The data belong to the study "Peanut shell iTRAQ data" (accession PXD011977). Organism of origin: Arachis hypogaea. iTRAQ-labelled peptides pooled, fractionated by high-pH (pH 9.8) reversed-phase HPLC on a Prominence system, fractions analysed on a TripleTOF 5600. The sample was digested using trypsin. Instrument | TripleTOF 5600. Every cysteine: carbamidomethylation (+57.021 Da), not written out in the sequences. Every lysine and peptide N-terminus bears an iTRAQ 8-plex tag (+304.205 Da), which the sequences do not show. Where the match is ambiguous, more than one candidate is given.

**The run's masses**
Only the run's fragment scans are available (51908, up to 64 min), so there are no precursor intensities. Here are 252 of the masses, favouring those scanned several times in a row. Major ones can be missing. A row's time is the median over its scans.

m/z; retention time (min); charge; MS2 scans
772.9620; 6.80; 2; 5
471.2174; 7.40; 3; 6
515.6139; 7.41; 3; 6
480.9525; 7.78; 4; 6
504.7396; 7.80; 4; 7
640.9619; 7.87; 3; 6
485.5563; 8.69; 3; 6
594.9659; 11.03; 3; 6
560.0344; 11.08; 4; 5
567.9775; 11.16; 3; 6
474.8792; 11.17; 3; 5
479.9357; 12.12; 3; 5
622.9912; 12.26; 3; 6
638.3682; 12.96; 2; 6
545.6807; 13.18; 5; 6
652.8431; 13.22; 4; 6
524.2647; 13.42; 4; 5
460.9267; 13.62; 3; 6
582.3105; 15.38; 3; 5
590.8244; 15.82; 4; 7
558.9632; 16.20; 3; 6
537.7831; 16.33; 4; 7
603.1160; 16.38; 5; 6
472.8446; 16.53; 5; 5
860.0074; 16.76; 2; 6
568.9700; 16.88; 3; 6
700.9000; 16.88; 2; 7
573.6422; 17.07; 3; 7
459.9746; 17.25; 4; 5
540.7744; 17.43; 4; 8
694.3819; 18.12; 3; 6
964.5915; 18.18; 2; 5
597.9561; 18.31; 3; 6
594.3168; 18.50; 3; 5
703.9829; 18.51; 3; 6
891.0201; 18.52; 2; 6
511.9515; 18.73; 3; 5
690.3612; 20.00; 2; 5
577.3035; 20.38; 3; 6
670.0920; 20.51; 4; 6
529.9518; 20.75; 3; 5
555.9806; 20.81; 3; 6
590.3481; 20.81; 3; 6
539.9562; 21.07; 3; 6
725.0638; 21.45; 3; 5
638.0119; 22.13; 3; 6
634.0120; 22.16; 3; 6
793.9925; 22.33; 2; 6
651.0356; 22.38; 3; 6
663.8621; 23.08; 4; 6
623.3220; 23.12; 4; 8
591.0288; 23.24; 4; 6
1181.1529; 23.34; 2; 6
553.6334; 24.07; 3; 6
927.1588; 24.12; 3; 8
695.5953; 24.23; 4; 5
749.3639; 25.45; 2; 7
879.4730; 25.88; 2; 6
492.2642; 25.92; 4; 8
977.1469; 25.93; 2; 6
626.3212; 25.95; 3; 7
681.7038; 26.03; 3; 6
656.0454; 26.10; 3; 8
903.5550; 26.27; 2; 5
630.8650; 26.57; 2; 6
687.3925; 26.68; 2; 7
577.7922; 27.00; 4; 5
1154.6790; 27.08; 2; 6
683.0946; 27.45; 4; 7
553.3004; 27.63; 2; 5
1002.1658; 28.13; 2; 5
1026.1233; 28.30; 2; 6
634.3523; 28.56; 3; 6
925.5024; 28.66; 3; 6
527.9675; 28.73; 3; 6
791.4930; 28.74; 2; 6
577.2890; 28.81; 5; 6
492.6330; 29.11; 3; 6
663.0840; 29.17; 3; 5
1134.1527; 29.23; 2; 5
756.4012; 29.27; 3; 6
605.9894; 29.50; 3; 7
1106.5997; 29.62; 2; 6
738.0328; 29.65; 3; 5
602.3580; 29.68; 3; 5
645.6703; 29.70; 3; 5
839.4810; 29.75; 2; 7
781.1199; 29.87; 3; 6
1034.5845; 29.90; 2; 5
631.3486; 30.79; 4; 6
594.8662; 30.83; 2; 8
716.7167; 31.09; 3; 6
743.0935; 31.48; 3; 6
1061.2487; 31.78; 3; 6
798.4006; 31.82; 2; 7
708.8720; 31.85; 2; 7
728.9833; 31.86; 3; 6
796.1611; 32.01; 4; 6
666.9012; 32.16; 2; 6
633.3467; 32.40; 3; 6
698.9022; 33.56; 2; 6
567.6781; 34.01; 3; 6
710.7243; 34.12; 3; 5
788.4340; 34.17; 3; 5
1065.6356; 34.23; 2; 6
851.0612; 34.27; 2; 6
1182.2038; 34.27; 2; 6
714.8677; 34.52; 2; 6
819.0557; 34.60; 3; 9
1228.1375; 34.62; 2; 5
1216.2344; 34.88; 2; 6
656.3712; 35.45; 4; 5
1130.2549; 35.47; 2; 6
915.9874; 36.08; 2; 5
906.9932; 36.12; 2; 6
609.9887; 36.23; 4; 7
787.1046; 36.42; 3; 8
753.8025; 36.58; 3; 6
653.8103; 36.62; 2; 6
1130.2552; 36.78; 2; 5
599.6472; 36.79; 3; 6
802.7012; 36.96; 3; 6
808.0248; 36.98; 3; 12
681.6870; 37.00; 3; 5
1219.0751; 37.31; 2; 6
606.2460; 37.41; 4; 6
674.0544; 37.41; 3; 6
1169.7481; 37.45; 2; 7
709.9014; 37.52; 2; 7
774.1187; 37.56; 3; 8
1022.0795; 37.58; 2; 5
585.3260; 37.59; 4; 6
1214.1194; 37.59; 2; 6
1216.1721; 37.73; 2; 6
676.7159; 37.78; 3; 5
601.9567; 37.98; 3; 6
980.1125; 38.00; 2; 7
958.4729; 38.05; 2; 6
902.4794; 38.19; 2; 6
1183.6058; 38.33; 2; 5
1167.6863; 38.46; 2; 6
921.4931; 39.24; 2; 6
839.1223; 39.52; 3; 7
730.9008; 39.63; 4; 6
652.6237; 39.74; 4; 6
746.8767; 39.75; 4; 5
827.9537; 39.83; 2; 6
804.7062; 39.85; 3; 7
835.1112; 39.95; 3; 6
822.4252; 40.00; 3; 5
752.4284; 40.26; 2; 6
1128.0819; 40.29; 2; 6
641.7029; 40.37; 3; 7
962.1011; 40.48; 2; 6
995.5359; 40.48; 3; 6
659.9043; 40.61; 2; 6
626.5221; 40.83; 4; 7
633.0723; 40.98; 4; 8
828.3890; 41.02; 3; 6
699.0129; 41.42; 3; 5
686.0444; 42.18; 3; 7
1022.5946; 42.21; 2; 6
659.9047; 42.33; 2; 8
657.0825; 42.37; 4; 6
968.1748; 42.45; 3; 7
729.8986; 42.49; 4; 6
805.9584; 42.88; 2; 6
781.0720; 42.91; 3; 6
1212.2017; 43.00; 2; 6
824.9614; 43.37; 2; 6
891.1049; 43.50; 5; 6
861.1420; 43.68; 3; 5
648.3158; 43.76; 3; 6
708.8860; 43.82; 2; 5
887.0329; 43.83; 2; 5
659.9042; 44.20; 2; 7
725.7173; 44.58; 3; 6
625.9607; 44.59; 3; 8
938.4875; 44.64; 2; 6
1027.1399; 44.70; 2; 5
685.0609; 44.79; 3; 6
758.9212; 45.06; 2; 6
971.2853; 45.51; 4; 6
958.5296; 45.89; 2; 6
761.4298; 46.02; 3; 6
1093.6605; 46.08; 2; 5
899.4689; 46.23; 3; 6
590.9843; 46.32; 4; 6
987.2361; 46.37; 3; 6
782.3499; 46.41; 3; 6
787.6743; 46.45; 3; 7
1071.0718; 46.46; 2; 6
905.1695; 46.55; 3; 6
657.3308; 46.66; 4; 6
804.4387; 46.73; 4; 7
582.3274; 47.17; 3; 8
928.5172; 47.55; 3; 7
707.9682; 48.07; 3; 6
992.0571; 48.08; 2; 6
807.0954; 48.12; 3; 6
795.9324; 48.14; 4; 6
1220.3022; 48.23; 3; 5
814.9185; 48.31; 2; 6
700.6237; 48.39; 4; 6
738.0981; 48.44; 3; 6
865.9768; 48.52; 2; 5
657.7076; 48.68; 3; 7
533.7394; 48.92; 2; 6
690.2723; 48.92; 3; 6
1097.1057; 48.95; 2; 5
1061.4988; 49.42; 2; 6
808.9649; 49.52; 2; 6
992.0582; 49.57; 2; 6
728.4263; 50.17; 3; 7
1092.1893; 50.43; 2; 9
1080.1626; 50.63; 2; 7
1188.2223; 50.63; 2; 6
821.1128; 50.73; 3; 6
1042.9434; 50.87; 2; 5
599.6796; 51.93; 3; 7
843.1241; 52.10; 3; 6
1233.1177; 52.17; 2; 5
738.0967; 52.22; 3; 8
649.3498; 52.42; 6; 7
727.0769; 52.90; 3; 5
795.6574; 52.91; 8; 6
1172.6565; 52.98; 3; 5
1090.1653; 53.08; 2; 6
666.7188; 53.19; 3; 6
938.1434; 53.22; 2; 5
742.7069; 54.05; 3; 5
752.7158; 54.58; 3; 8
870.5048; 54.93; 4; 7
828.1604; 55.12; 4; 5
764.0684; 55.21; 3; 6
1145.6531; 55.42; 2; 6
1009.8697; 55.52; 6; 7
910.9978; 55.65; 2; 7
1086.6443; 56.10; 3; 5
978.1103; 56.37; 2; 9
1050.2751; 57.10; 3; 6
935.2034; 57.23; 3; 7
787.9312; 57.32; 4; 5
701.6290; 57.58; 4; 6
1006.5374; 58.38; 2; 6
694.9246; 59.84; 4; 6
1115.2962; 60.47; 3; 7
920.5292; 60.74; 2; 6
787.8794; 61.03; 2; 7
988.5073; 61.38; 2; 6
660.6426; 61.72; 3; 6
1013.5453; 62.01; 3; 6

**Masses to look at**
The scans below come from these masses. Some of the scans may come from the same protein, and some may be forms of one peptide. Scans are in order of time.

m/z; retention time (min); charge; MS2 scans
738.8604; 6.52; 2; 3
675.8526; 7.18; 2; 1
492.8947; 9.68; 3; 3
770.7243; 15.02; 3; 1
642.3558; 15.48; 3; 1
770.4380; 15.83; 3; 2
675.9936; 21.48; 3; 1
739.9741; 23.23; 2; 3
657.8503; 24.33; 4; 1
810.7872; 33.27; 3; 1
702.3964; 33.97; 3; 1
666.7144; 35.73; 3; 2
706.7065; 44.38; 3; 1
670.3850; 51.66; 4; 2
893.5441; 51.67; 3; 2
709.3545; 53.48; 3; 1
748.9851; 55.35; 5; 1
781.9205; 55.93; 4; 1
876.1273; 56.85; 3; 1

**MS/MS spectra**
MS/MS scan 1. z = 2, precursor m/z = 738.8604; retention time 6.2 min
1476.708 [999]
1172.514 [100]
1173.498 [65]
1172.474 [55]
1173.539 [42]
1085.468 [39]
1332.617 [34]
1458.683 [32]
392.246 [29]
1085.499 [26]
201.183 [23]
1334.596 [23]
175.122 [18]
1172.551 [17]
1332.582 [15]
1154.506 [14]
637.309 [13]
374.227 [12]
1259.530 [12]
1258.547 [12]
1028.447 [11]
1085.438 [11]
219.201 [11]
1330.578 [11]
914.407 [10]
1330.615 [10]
Ranking: {"SGGGGGYGGGGFSR": 0.90}
Identified fragments:
175.122 y1
392.246 b1
637.309 y7
914.407 y10
1028.447 y12
1085.468 y13
1476.708 precursor

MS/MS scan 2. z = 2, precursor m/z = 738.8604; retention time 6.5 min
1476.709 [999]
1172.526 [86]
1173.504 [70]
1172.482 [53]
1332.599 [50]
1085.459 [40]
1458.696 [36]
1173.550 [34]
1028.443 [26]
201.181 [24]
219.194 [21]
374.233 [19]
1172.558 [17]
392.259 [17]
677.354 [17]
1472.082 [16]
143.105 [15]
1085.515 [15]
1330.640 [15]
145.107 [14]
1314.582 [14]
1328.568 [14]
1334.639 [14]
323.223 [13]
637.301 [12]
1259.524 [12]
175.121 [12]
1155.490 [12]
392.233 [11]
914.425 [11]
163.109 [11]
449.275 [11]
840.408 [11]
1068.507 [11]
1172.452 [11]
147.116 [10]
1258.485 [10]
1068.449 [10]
Same precursor as scan 1 and at about the same time. The peaks in common include that scan's y1, y7, y10, y12 and y13.
Ranking: {"SGGGGGYGGGGFSR": 0.90}
Identified fragments:
175.121 y1
449.275 b2
637.301 y7
677.354 b6
840.408 b7
914.425 y10
1028.443 y12
1068.449 y13-17
1068.507 b11
1085.459 y13

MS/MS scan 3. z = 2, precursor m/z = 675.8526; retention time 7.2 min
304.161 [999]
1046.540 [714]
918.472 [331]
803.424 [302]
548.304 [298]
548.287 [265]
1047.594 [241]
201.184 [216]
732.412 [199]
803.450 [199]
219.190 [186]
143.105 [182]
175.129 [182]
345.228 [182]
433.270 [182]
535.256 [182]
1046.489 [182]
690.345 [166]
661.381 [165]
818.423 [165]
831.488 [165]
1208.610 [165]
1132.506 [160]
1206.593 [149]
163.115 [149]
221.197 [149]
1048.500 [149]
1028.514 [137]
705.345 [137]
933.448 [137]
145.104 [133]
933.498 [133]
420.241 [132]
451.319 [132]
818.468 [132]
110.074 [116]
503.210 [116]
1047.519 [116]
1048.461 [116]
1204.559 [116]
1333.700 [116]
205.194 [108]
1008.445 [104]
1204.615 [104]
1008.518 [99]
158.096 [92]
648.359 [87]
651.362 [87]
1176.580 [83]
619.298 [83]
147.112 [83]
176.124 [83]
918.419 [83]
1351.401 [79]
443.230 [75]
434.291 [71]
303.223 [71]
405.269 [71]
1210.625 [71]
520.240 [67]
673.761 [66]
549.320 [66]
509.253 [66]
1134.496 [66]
Ranking: {"QDIAVTDER": 0.80, "anything else": 0.20}
Identified fragments:
304.161 y2
405.269 a1
433.270 b1
503.210 y4-17
520.240 y4
548.304 b2
619.298 y5
661.381 b3
690.345 y6
732.412 b4
803.424 y7
831.488 b5

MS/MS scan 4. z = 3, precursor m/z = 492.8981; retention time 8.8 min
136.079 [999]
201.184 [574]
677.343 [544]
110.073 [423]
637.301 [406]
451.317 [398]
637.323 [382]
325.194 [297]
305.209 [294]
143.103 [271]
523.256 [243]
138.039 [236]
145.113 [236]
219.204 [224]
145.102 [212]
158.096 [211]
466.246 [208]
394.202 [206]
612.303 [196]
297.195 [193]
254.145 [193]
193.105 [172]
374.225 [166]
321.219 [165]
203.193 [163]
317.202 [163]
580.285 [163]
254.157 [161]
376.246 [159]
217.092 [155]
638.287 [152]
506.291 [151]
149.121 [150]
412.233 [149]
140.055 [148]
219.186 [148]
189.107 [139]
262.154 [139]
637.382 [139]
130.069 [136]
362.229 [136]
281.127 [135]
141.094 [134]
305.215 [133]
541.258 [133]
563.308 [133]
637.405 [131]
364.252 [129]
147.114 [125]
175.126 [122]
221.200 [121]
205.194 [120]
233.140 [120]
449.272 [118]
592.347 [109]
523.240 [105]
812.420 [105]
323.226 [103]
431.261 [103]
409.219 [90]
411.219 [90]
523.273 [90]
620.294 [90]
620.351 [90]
The same neutral mass as scan 2, in a different charge state, but 2 min later. Recurring here: that scan's b2, b6 and y7.
Ranking: {"SGGGGGYGGGGFSR": 0.99}
Identified fragments:
262.154 y2
305.215 cleaved tag
364.252 a1
409.219 y3
431.261 b2-18
449.272 b2
466.246 y4
506.291 b3
523.256 y5
563.308 b4
580.285 y6
637.301 y7
677.343 b6

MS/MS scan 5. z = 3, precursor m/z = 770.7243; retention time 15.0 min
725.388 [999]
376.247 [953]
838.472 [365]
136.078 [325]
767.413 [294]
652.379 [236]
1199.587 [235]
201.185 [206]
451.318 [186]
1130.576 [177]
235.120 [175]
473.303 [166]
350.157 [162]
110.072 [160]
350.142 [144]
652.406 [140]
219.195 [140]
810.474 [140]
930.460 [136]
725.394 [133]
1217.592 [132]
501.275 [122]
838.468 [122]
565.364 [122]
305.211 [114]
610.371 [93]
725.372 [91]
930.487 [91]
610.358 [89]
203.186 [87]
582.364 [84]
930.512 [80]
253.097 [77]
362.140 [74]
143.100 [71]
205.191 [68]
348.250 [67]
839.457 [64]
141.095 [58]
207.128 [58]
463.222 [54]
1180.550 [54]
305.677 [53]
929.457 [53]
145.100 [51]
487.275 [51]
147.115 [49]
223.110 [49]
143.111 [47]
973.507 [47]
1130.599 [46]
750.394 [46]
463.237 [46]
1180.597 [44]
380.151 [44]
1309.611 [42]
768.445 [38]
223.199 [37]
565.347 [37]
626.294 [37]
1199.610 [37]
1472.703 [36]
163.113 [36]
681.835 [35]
Ranking: {"APHDLYESYYN(deam)SNK": 0.75, "APHDLYESYYNSN(deam)K": 0.10, "anything else": 0.15}
Too few site-determining ions to place the modification firmly.
Identified fragments, assuming the first:
110.072 imm H
136.078 imm Y
235.120 int(PH)
305.211 cleaved tag
348.250 a1
376.247 b1
451.318 y1
473.303 b2
501.275 b6(2+)
565.364 y2
582.364 a3
610.358 b3
626.294 int(PHDLY)
652.406 y3
681.835 b9-18(2+)
725.388 b4
750.394 y4-17
767.413 y4
810.474 a5
838.472 b5
930.487 y5
1130.576 b7
1180.597 y7
1199.610 b8-18
1217.592 b8
1309.611 y8
1472.703 y9

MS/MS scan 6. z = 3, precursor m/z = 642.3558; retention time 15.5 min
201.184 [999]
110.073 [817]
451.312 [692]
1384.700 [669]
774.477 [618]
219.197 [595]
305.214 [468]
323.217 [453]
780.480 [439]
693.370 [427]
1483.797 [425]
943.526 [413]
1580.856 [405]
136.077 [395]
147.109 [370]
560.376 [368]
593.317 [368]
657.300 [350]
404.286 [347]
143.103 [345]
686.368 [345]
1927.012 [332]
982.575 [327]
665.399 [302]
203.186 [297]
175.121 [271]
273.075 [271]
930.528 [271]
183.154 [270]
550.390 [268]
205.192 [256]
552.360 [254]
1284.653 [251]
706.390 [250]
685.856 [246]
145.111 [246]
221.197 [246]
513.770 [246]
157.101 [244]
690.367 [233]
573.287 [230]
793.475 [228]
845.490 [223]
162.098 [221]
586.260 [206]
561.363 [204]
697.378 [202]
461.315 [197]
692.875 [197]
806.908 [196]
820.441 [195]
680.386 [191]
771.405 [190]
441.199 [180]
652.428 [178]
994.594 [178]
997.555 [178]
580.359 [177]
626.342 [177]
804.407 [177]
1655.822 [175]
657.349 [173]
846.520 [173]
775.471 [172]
Ranking: {"VGVVDAHYEVTK": 0.98}
Identified fragments:
110.073 imm H
136.077 imm Y
305.214 cleaved tag
404.286 b1
451.312 y1
552.360 y2
560.376 b3
774.477 b5
780.480 y4
845.490 b6
943.526 y5
982.575 b7

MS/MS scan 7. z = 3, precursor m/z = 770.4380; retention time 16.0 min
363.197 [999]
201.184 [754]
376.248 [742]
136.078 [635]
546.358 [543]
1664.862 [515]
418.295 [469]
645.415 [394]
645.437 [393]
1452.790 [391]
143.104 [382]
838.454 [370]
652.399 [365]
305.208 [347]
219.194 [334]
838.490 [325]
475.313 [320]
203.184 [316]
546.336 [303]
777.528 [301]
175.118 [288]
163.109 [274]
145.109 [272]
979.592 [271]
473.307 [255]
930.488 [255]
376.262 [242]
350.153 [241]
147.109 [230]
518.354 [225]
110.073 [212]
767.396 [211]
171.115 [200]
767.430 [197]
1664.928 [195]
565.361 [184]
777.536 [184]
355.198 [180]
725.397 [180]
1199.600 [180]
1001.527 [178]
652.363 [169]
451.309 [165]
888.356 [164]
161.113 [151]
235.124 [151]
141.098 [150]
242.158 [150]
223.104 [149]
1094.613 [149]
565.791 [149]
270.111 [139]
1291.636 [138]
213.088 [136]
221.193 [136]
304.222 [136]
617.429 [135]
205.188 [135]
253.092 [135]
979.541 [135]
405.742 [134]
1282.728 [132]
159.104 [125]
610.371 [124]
Ranking: {"IGAVPN(deam)GLSTDSDVAKR": 0.95}
Identified fragments:
175.118 y1
418.295 b1
475.313 b2
518.354 a3
546.358 b3
617.429 a4
645.415 b4
777.528 y4
979.592 y6
1094.613 y7
1452.790 y11
1664.862 y13

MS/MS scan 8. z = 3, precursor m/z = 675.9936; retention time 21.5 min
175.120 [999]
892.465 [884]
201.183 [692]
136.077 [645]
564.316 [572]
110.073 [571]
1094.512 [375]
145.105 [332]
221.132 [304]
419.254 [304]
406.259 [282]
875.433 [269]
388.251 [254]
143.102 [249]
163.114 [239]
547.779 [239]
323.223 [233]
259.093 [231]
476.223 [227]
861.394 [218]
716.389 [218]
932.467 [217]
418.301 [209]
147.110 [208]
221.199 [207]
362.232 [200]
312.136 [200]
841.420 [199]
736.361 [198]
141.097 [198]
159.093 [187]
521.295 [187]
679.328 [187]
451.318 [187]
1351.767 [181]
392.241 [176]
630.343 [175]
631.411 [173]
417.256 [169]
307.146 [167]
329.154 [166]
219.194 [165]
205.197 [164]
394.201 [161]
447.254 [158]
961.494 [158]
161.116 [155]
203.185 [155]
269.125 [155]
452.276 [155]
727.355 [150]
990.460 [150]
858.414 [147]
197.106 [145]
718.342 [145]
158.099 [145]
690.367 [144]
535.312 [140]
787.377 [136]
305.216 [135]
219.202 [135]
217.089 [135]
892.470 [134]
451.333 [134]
Ranking: {"SEHEAQEAIQYFNR": 0.90}
Identified fragments:
110.073 imm H
136.077 imm Y
175.120 y1
305.216 cleaved tag
392.241 b1
394.201 b4(2+)
521.295 b2
630.343 a3
727.355 y5
787.377 b4
858.414 b5

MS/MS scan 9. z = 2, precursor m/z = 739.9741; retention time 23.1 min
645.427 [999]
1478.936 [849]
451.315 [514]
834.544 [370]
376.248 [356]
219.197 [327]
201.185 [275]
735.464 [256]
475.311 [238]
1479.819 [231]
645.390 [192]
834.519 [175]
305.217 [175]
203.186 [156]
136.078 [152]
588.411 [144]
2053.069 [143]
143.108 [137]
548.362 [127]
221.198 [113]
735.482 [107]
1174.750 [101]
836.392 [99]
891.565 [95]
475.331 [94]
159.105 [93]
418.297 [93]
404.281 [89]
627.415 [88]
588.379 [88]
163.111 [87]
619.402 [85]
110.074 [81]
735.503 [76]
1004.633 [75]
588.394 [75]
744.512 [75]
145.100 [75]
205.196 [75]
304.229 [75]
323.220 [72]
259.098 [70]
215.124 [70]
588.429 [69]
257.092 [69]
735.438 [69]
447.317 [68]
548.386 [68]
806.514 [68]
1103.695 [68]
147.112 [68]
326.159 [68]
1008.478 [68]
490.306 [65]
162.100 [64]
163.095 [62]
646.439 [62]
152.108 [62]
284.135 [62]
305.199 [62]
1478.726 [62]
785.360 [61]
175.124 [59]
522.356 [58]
Ranking: {"AVLFVPPK": 0.99}
Identified fragments:
376.248 b1
447.317 a2
451.315 y1
475.311 b2
548.362 y2
588.394 b3
645.427 y3
735.464 b4
834.544 b5
891.565 y5
1004.633 y6
1103.695 y7
1478.936 precursor

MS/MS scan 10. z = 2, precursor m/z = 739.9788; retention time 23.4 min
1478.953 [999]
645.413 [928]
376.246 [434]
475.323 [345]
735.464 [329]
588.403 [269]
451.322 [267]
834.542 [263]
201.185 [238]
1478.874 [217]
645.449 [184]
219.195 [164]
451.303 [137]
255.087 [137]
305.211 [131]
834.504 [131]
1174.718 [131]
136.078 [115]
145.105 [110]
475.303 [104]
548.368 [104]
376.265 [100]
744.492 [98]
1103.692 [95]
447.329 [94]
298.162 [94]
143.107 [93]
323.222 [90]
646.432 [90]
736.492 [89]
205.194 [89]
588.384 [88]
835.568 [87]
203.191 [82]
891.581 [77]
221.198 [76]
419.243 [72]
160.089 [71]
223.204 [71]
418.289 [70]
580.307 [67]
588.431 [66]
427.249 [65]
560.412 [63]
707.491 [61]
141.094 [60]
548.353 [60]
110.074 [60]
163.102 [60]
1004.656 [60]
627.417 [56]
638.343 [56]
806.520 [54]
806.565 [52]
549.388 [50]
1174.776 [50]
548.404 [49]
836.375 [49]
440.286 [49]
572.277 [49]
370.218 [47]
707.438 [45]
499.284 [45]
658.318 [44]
The same precursor as scan 9 and at about the same time. Recurring here: that scan's b3, b4, b5, y1, y2, y3, y6 and y7.
Ranking: {"AVLFVPPK": 0.99}
Identified fragments:
305.211 cleaved tag
376.246 b1
447.329 a2
451.322 y1
475.323 b2
548.368 y2
560.412 a3
588.403 b3
627.417 y3-18
645.413 y3
735.464 b4
744.492 y4
834.542 b5
1004.656 y6
1103.692 y7
1478.953 precursor

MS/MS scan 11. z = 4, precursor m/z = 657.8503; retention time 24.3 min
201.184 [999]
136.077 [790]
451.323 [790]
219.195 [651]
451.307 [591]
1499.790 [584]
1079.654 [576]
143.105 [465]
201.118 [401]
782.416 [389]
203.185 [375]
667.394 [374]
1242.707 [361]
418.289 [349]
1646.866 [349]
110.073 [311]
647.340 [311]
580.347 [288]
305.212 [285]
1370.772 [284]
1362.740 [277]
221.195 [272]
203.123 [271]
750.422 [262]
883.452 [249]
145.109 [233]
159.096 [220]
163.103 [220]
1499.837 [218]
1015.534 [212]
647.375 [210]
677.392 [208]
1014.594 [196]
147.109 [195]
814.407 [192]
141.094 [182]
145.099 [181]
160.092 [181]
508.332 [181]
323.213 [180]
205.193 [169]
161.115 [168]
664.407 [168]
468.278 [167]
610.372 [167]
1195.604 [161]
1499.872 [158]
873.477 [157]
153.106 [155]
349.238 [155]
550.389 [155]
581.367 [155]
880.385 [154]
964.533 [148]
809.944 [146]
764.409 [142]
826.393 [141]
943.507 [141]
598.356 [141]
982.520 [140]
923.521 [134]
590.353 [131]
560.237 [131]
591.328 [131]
Ranking: {"LNDKYQEFVTDSEK": 0.99}
Identified fragments:
136.077 imm Y
418.289 b1
451.323 y1
580.347 y2
647.375 b3
667.394 y3
677.392 b6-17(2+)
750.422 b7(2+)
764.409 y4-18
782.416 y4
873.477 b9(2+)
883.452 y5
964.533 y6-18
982.520 y6
1079.654 b4
1242.707 b5
1370.772 b6
1499.837 b7
1646.866 b8

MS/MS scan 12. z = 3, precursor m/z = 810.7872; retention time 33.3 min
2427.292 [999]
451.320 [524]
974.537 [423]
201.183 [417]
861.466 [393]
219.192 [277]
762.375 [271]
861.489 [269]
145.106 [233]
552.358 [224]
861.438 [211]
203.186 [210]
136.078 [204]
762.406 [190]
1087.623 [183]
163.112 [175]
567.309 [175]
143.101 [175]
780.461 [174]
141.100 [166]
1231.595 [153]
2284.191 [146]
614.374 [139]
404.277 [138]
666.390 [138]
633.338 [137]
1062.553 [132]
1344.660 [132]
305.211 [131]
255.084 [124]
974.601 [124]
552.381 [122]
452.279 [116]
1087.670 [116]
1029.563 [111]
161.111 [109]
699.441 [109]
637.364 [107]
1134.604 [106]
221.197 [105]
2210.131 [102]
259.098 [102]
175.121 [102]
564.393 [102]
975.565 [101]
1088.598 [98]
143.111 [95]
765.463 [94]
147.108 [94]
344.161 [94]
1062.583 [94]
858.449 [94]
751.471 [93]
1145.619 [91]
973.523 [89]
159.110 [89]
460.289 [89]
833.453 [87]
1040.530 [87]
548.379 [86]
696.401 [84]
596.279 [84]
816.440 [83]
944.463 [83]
Ranking: {"VNDEVLLLSDGNGTFTK": 0.99}
Identified fragments:
305.211 cleaved tag
404.277 b1
451.320 y1
552.358 y2
699.441 y3
762.406 b4
861.466 b5
974.537 b6
1087.623 b7

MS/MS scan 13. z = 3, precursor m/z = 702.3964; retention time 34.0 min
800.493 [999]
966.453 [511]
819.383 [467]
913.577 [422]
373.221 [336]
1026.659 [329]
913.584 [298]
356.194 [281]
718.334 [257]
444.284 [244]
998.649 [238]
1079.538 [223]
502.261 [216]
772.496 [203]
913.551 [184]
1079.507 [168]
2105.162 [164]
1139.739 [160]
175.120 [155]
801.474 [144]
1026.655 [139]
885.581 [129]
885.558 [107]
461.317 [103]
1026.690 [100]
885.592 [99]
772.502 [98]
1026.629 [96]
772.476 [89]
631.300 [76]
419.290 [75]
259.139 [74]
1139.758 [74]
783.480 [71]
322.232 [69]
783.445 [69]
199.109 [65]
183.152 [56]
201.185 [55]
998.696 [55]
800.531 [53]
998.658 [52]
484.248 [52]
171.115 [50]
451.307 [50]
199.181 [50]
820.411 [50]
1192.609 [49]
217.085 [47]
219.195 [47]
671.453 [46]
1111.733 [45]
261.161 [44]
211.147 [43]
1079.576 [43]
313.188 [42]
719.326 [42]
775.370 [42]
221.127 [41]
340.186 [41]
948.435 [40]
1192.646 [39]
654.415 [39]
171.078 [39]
Ranking: {"RPLEIILFTSEEPTR": 0.99}
Identified fragments:
171.115 int(PT-28)
175.120 y1
199.109 int(PT)
259.139 y2-17
261.161 int(LF)
340.186 int(PLE)
356.194 y3-17
373.221 y3
461.317 b1
484.248 y4-18
502.261 y4
631.300 y5
654.415 b3-17
671.453 b3
718.334 y6
772.496 a4
783.480 b4-17
800.493 b4
819.383 y7
885.581 a5
913.577 b5
948.435 y8-18
966.453 y8
1026.659 b6
1079.538 y9
1139.739 b7
1192.609 y10

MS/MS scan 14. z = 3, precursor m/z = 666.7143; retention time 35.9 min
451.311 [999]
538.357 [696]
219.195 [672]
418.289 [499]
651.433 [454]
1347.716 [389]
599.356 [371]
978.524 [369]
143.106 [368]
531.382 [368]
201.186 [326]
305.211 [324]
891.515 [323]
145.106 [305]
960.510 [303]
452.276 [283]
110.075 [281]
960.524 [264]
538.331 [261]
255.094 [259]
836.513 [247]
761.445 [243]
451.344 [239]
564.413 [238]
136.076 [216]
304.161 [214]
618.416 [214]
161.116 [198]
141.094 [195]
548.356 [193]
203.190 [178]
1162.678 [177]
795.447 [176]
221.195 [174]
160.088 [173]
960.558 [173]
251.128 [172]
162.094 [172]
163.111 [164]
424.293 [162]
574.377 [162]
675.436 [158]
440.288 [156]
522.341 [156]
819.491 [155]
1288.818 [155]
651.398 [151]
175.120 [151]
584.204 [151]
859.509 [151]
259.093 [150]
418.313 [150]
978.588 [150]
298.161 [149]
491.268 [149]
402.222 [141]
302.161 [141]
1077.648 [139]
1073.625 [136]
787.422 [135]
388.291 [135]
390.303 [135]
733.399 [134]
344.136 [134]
Ranking: {"LLSGSESLANALSK": 0.99}
Identified fragments:
305.211 cleaved tag
390.303 a1
418.289 b1
451.311 y1
531.382 b2
538.357 y2
618.416 b3
651.433 y3
675.436 b4
819.491 y5-17
836.513 y5
891.515 b6
960.524 b7-18
978.524 b7
1073.625 b8-18
1162.678 b9
1347.716 b11

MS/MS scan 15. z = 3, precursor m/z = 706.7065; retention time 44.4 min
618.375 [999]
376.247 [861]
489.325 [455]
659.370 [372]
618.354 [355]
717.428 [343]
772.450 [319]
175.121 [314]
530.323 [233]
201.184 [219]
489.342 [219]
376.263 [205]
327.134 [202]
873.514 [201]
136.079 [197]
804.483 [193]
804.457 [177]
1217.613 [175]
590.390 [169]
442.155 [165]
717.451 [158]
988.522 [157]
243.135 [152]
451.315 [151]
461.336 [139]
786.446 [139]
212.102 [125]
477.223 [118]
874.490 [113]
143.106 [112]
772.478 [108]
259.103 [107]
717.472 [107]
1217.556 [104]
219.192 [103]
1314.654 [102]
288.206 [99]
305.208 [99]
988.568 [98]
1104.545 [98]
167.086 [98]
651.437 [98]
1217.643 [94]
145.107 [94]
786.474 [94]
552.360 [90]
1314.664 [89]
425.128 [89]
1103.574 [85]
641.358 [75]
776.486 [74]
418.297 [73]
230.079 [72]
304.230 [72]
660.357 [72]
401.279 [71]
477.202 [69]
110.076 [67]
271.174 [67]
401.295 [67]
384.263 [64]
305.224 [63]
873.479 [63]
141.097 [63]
Ranking: {"ALEVSPNDDTIEELLR": 0.99}
Identified fragments:
175.121 y1
212.102 int(PN)
230.079 int(ND)
243.135 int(LE)
271.174 y2-17
288.206 y2
327.134 int(PND)
376.247 b1
384.263 y3-17
401.279 y3
461.336 a2
489.342 b2
530.323 y4
590.390 a3
618.375 b3
641.358 y5-18
659.370 y5
717.451 b4
772.450 y6
776.486 a5
786.474 b5-18
804.483 b5
873.514 y7
988.522 y8
1103.574 y9
1217.613 y10
1314.654 y11

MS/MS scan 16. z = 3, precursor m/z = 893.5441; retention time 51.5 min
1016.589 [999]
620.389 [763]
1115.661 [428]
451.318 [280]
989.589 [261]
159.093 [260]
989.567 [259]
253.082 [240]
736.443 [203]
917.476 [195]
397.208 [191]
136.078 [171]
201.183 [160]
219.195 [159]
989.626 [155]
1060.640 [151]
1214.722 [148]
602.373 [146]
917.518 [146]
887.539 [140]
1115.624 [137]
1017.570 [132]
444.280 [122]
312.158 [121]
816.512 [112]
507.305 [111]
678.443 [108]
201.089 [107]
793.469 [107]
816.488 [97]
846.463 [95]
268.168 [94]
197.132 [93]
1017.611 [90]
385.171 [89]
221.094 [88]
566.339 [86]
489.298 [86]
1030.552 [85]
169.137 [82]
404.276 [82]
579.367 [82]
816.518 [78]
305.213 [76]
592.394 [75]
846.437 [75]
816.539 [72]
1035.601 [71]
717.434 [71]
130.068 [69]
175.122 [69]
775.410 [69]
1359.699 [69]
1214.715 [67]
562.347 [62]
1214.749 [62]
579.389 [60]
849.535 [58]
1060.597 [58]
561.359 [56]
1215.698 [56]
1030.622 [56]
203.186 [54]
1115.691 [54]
Ranking: {"TTIPVAEVVYGALAPVDVQK": 0.99}
Identified fragments:
136.078 imm Y
305.213 cleaved tag
397.208 int(PVAE)
451.318 y1
489.298 b2-18
507.305 b2
562.347 y2-17
579.367 y2
592.394 a3
602.373 b3-18
620.389 b3
678.443 y3
717.434 b4
793.469 y4
816.512 b5
887.539 b6
989.589 y6
1016.589 b7
1060.640 y7
1115.661 b8
1214.722 b9

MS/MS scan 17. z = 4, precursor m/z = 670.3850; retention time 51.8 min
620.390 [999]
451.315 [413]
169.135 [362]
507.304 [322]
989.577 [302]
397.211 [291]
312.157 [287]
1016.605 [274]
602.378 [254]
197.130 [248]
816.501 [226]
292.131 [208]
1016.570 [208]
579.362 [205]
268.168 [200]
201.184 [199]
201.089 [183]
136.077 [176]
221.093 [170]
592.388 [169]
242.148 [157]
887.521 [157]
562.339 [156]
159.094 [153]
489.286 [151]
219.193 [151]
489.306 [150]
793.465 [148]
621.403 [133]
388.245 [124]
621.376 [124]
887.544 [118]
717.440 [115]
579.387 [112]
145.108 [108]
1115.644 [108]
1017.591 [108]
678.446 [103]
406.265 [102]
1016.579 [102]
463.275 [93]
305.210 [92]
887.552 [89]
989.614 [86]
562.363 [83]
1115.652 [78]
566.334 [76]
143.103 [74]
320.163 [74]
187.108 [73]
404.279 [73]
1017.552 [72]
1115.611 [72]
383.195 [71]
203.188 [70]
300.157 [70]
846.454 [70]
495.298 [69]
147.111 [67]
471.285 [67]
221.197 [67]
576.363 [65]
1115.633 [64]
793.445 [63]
The same neutral mass as scan 16, in a different charge state and at about the same time. Recurring here: scan 16's b5, b6, b7, b8, y1, y3, y4 and y6.
Ranking: {"TTIPVAEVVYGALAPVDVQK": 0.99}
Identified fragments:
136.077 imm Y
242.148 int(GAL)
305.210 cleaved tag
406.265 b1
451.315 y1
489.306 b2-18
495.298 y6(2+)
507.304 b2
562.339 y2-17
579.387 y2
592.388 a3
602.378 b3-18
620.390 b3
678.446 y3
717.440 b4
793.465 y4
816.501 b5
887.521 y14-18(2+)
887.552 b6
989.577 y6
1016.605 b7
1115.652 b8

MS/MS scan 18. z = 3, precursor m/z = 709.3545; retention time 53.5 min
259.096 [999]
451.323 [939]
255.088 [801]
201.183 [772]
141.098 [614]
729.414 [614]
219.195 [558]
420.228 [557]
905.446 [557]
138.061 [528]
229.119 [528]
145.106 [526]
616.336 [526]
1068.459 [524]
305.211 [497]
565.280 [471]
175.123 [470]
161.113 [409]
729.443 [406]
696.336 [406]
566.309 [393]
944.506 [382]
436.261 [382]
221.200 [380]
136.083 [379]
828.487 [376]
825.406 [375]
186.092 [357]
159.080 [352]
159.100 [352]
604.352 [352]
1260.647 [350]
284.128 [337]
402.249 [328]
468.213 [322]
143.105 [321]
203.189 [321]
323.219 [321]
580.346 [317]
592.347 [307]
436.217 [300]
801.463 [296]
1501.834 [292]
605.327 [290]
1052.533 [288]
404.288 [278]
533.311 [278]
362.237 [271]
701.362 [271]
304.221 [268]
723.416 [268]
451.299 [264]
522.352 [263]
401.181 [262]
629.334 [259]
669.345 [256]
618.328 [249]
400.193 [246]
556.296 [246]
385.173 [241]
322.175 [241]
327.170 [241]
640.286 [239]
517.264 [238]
Ranking: {"MEMQEDIDVLVDLNR via the M+2 peak": 0.85, "anything else": 0.15}
Identified fragments:
305.211 cleaved tag
402.249 y3
436.261 b1
517.264 y4
616.336 y5
696.336 b3
729.414 y6
828.487 y7
1068.459 b6

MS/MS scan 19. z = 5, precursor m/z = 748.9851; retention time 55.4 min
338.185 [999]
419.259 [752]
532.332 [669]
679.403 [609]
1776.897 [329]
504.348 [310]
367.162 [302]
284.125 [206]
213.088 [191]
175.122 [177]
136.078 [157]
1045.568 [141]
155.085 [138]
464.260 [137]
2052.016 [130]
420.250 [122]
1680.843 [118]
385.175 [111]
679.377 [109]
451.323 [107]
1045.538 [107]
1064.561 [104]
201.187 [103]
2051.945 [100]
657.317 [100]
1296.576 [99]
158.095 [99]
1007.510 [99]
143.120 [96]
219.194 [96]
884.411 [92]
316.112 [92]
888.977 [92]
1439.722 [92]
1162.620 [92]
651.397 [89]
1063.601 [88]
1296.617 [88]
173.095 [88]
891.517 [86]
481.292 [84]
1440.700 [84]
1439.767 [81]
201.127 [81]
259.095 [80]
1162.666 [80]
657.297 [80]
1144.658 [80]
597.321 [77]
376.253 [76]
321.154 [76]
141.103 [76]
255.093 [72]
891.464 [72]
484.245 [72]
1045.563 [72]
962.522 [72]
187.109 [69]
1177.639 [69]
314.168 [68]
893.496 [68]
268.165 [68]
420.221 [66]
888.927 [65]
Ranking: {"NIFPDATVIAEDVSGMPGLGRPVSEGGIGFDYR": 0.90}
Identified fragments:
136.078 imm Y
158.095 y1-17
175.122 y1
213.088 int(PD)
268.165 int(PGL)
284.125 int(PDA)
314.168 int(IAE)
316.112 int(AED)
321.154 y2-17
338.185 y2
419.259 b1
504.348 a2
532.332 b2
597.321 int(PDATVI)
657.297 y5
679.403 b3
884.411 y8
962.522 b6
1045.563 b7-18
1162.620 b8
1296.617 y12
1776.897 b14
2052.016 y20

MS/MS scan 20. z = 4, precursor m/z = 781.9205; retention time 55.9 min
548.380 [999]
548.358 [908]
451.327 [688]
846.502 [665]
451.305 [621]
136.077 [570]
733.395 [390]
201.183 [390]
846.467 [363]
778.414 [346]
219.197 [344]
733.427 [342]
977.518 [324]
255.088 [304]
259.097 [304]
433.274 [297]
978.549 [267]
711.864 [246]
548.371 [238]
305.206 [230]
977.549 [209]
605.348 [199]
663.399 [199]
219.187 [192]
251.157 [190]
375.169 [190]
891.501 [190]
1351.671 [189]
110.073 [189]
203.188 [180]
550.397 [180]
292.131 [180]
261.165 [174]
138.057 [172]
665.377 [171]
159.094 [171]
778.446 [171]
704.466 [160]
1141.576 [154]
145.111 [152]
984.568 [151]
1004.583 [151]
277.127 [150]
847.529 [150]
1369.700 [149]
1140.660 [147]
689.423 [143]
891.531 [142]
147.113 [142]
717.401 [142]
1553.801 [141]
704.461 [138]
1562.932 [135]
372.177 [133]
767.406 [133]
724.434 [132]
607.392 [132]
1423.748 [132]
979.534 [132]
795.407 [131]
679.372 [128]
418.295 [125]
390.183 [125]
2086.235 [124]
Ranking: {"QTAQLMYQTALFESGFLLN(deam)DPK": 0.98}
Identified fragments:
136.077 imm Y
292.131 int(SGF)
433.274 b1
451.327 y1
548.371 y2
605.348 b3
663.399 y3
733.427 b4
778.414 y4
846.502 b5
891.501 y5
977.549 b6
1004.583 y6
1369.700 b9
1553.801 b11

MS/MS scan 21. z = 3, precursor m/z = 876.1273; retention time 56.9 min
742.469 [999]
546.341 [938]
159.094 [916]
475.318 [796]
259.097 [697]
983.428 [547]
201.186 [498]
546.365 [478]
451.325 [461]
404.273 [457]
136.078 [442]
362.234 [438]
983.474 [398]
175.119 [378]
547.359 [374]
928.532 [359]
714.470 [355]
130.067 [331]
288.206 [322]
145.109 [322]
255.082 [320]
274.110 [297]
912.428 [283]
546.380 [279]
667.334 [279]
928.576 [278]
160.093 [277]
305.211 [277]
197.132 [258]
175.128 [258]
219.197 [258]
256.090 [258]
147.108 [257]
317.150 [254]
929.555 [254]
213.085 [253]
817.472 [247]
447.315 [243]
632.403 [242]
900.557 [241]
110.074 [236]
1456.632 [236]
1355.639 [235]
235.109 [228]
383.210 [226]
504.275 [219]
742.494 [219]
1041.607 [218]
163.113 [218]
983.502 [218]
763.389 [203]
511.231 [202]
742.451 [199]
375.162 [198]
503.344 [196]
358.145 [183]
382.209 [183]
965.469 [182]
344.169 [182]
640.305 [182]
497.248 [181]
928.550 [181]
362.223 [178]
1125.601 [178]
Ranking: {"GLAPVWLETGDTVANMYSELR": 0.99}
Identified fragments:
136.078 imm Y
159.094 imm W
175.119 y1
288.206 y2
305.211 cleaved tag
362.234 b1
383.210 int(PVW)
447.315 a2
475.318 b2
504.275 y4
546.365 b3
667.334 y5
742.469 b5
900.557 a6
912.428 y7
928.550 b6
965.469 y8-18
983.474 y8
1355.639 y12

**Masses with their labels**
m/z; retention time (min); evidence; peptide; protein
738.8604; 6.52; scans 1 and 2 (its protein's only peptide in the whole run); SGGGGGYGGGGFSR; RRM domain-containing protein (A0A445A903) (rests on one peptide)
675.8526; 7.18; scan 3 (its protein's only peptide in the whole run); QDIAVTDER (uncertain); MBD domain-containing protein (A0A445CIM7), if the peptide is right (rests on one peptide)
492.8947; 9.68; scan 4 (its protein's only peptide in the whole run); SGGGGGYGGGGFSR; RRM domain-containing protein (A0A445A903) (rests on one peptide)
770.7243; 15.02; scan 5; APHDLYESYYN(deam)SNK (site uncertain); Endoplasmin homolog (A0A445CCH7)
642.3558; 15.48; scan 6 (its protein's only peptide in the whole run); VGVVDAHYEVTK; GLB1 (rests on one peptide)
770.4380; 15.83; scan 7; IGAVPN(deam)GLSTDSDVAKR; Endoplasmin homolog (A0A445CCH7)
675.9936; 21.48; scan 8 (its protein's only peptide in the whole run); SEHEAQEAIQYFNR; RRM domain-containing protein (A0A444ZBX1) (rests on one peptide)
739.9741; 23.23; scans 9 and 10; AVLFVPPK; Endoplasmin homolog (A0A445CCH7)
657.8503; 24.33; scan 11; LNDKYQEFVTDSEK; Uncharacterized protein (A0A445CIH8)
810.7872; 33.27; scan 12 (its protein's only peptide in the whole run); VNDEVLLLSDGNGTFTK; Glutaredoxin-dependent peroxiredoxin (A0A444ZU75) (rests on one peptide)
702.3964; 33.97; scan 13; RPLEIILFTSEEPTR; Ureidoglycolate hydrolase (A0A444XQR9)
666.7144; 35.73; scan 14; LLSGSESLANALSK; Ureidoglycolate hydrolase (A0A444XQR9)
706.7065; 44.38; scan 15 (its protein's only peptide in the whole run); ALEVSPNDDTIEELLR; Uncharacterized protein (A0A445E1B4) (rests on one peptide)
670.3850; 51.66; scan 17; TTIPVAEVVYGALAPVDVQK; Uncharacterized protein (A0A445CIH8)
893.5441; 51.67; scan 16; TTIPVAEVVYGALAPVDVQK; Uncharacterized protein (A0A445CIH8)
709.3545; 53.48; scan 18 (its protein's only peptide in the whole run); MEMQEDIDVLVDLNR via the M+2 peak; Nuclear matrix constituent protein 1-like protein (A0A444WP11) (rests on one peptide)
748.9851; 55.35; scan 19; NIFPDATVIAEDVSGMPGLGRPVSEGGIGFDYR; 1,4-alpha-glucan-branching enzyme 1, chloroplastic/amyloplastic (A0A445BRM6)
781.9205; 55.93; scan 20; QTAQLMYQTALFESGFLLN(deam)DPK; Endoplasmin homolog (A0A445CCH7)
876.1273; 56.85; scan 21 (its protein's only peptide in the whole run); GLAPVWLETGDTVANMYSELR; Smr domain-containing protein (A0A444X689) (rests on one peptide)

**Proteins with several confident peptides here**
- Scans 5, 7, 9, 10 and 20: 4 peptides of Endoplasmin homolog (Ahy_A07g034704, A0A445CCH7). These scans cover residues 47-63, 391-412 and 733-754 of its 805 residues.
- Scans 11, 16 and 17: 2 peptides of Uncharacterized protein (Ahy_A07g037359, A0A445CIH8). These scans cover residues 592-611 and 647-660 of its 1769 residues.
- Scans 13 and 14: 2 peptides of Ureidoglycolate hydrolase (Ahy_B09g097930, A0A444XQR9). These scans cover residues 201-215 and 225-238 of its 502 residues.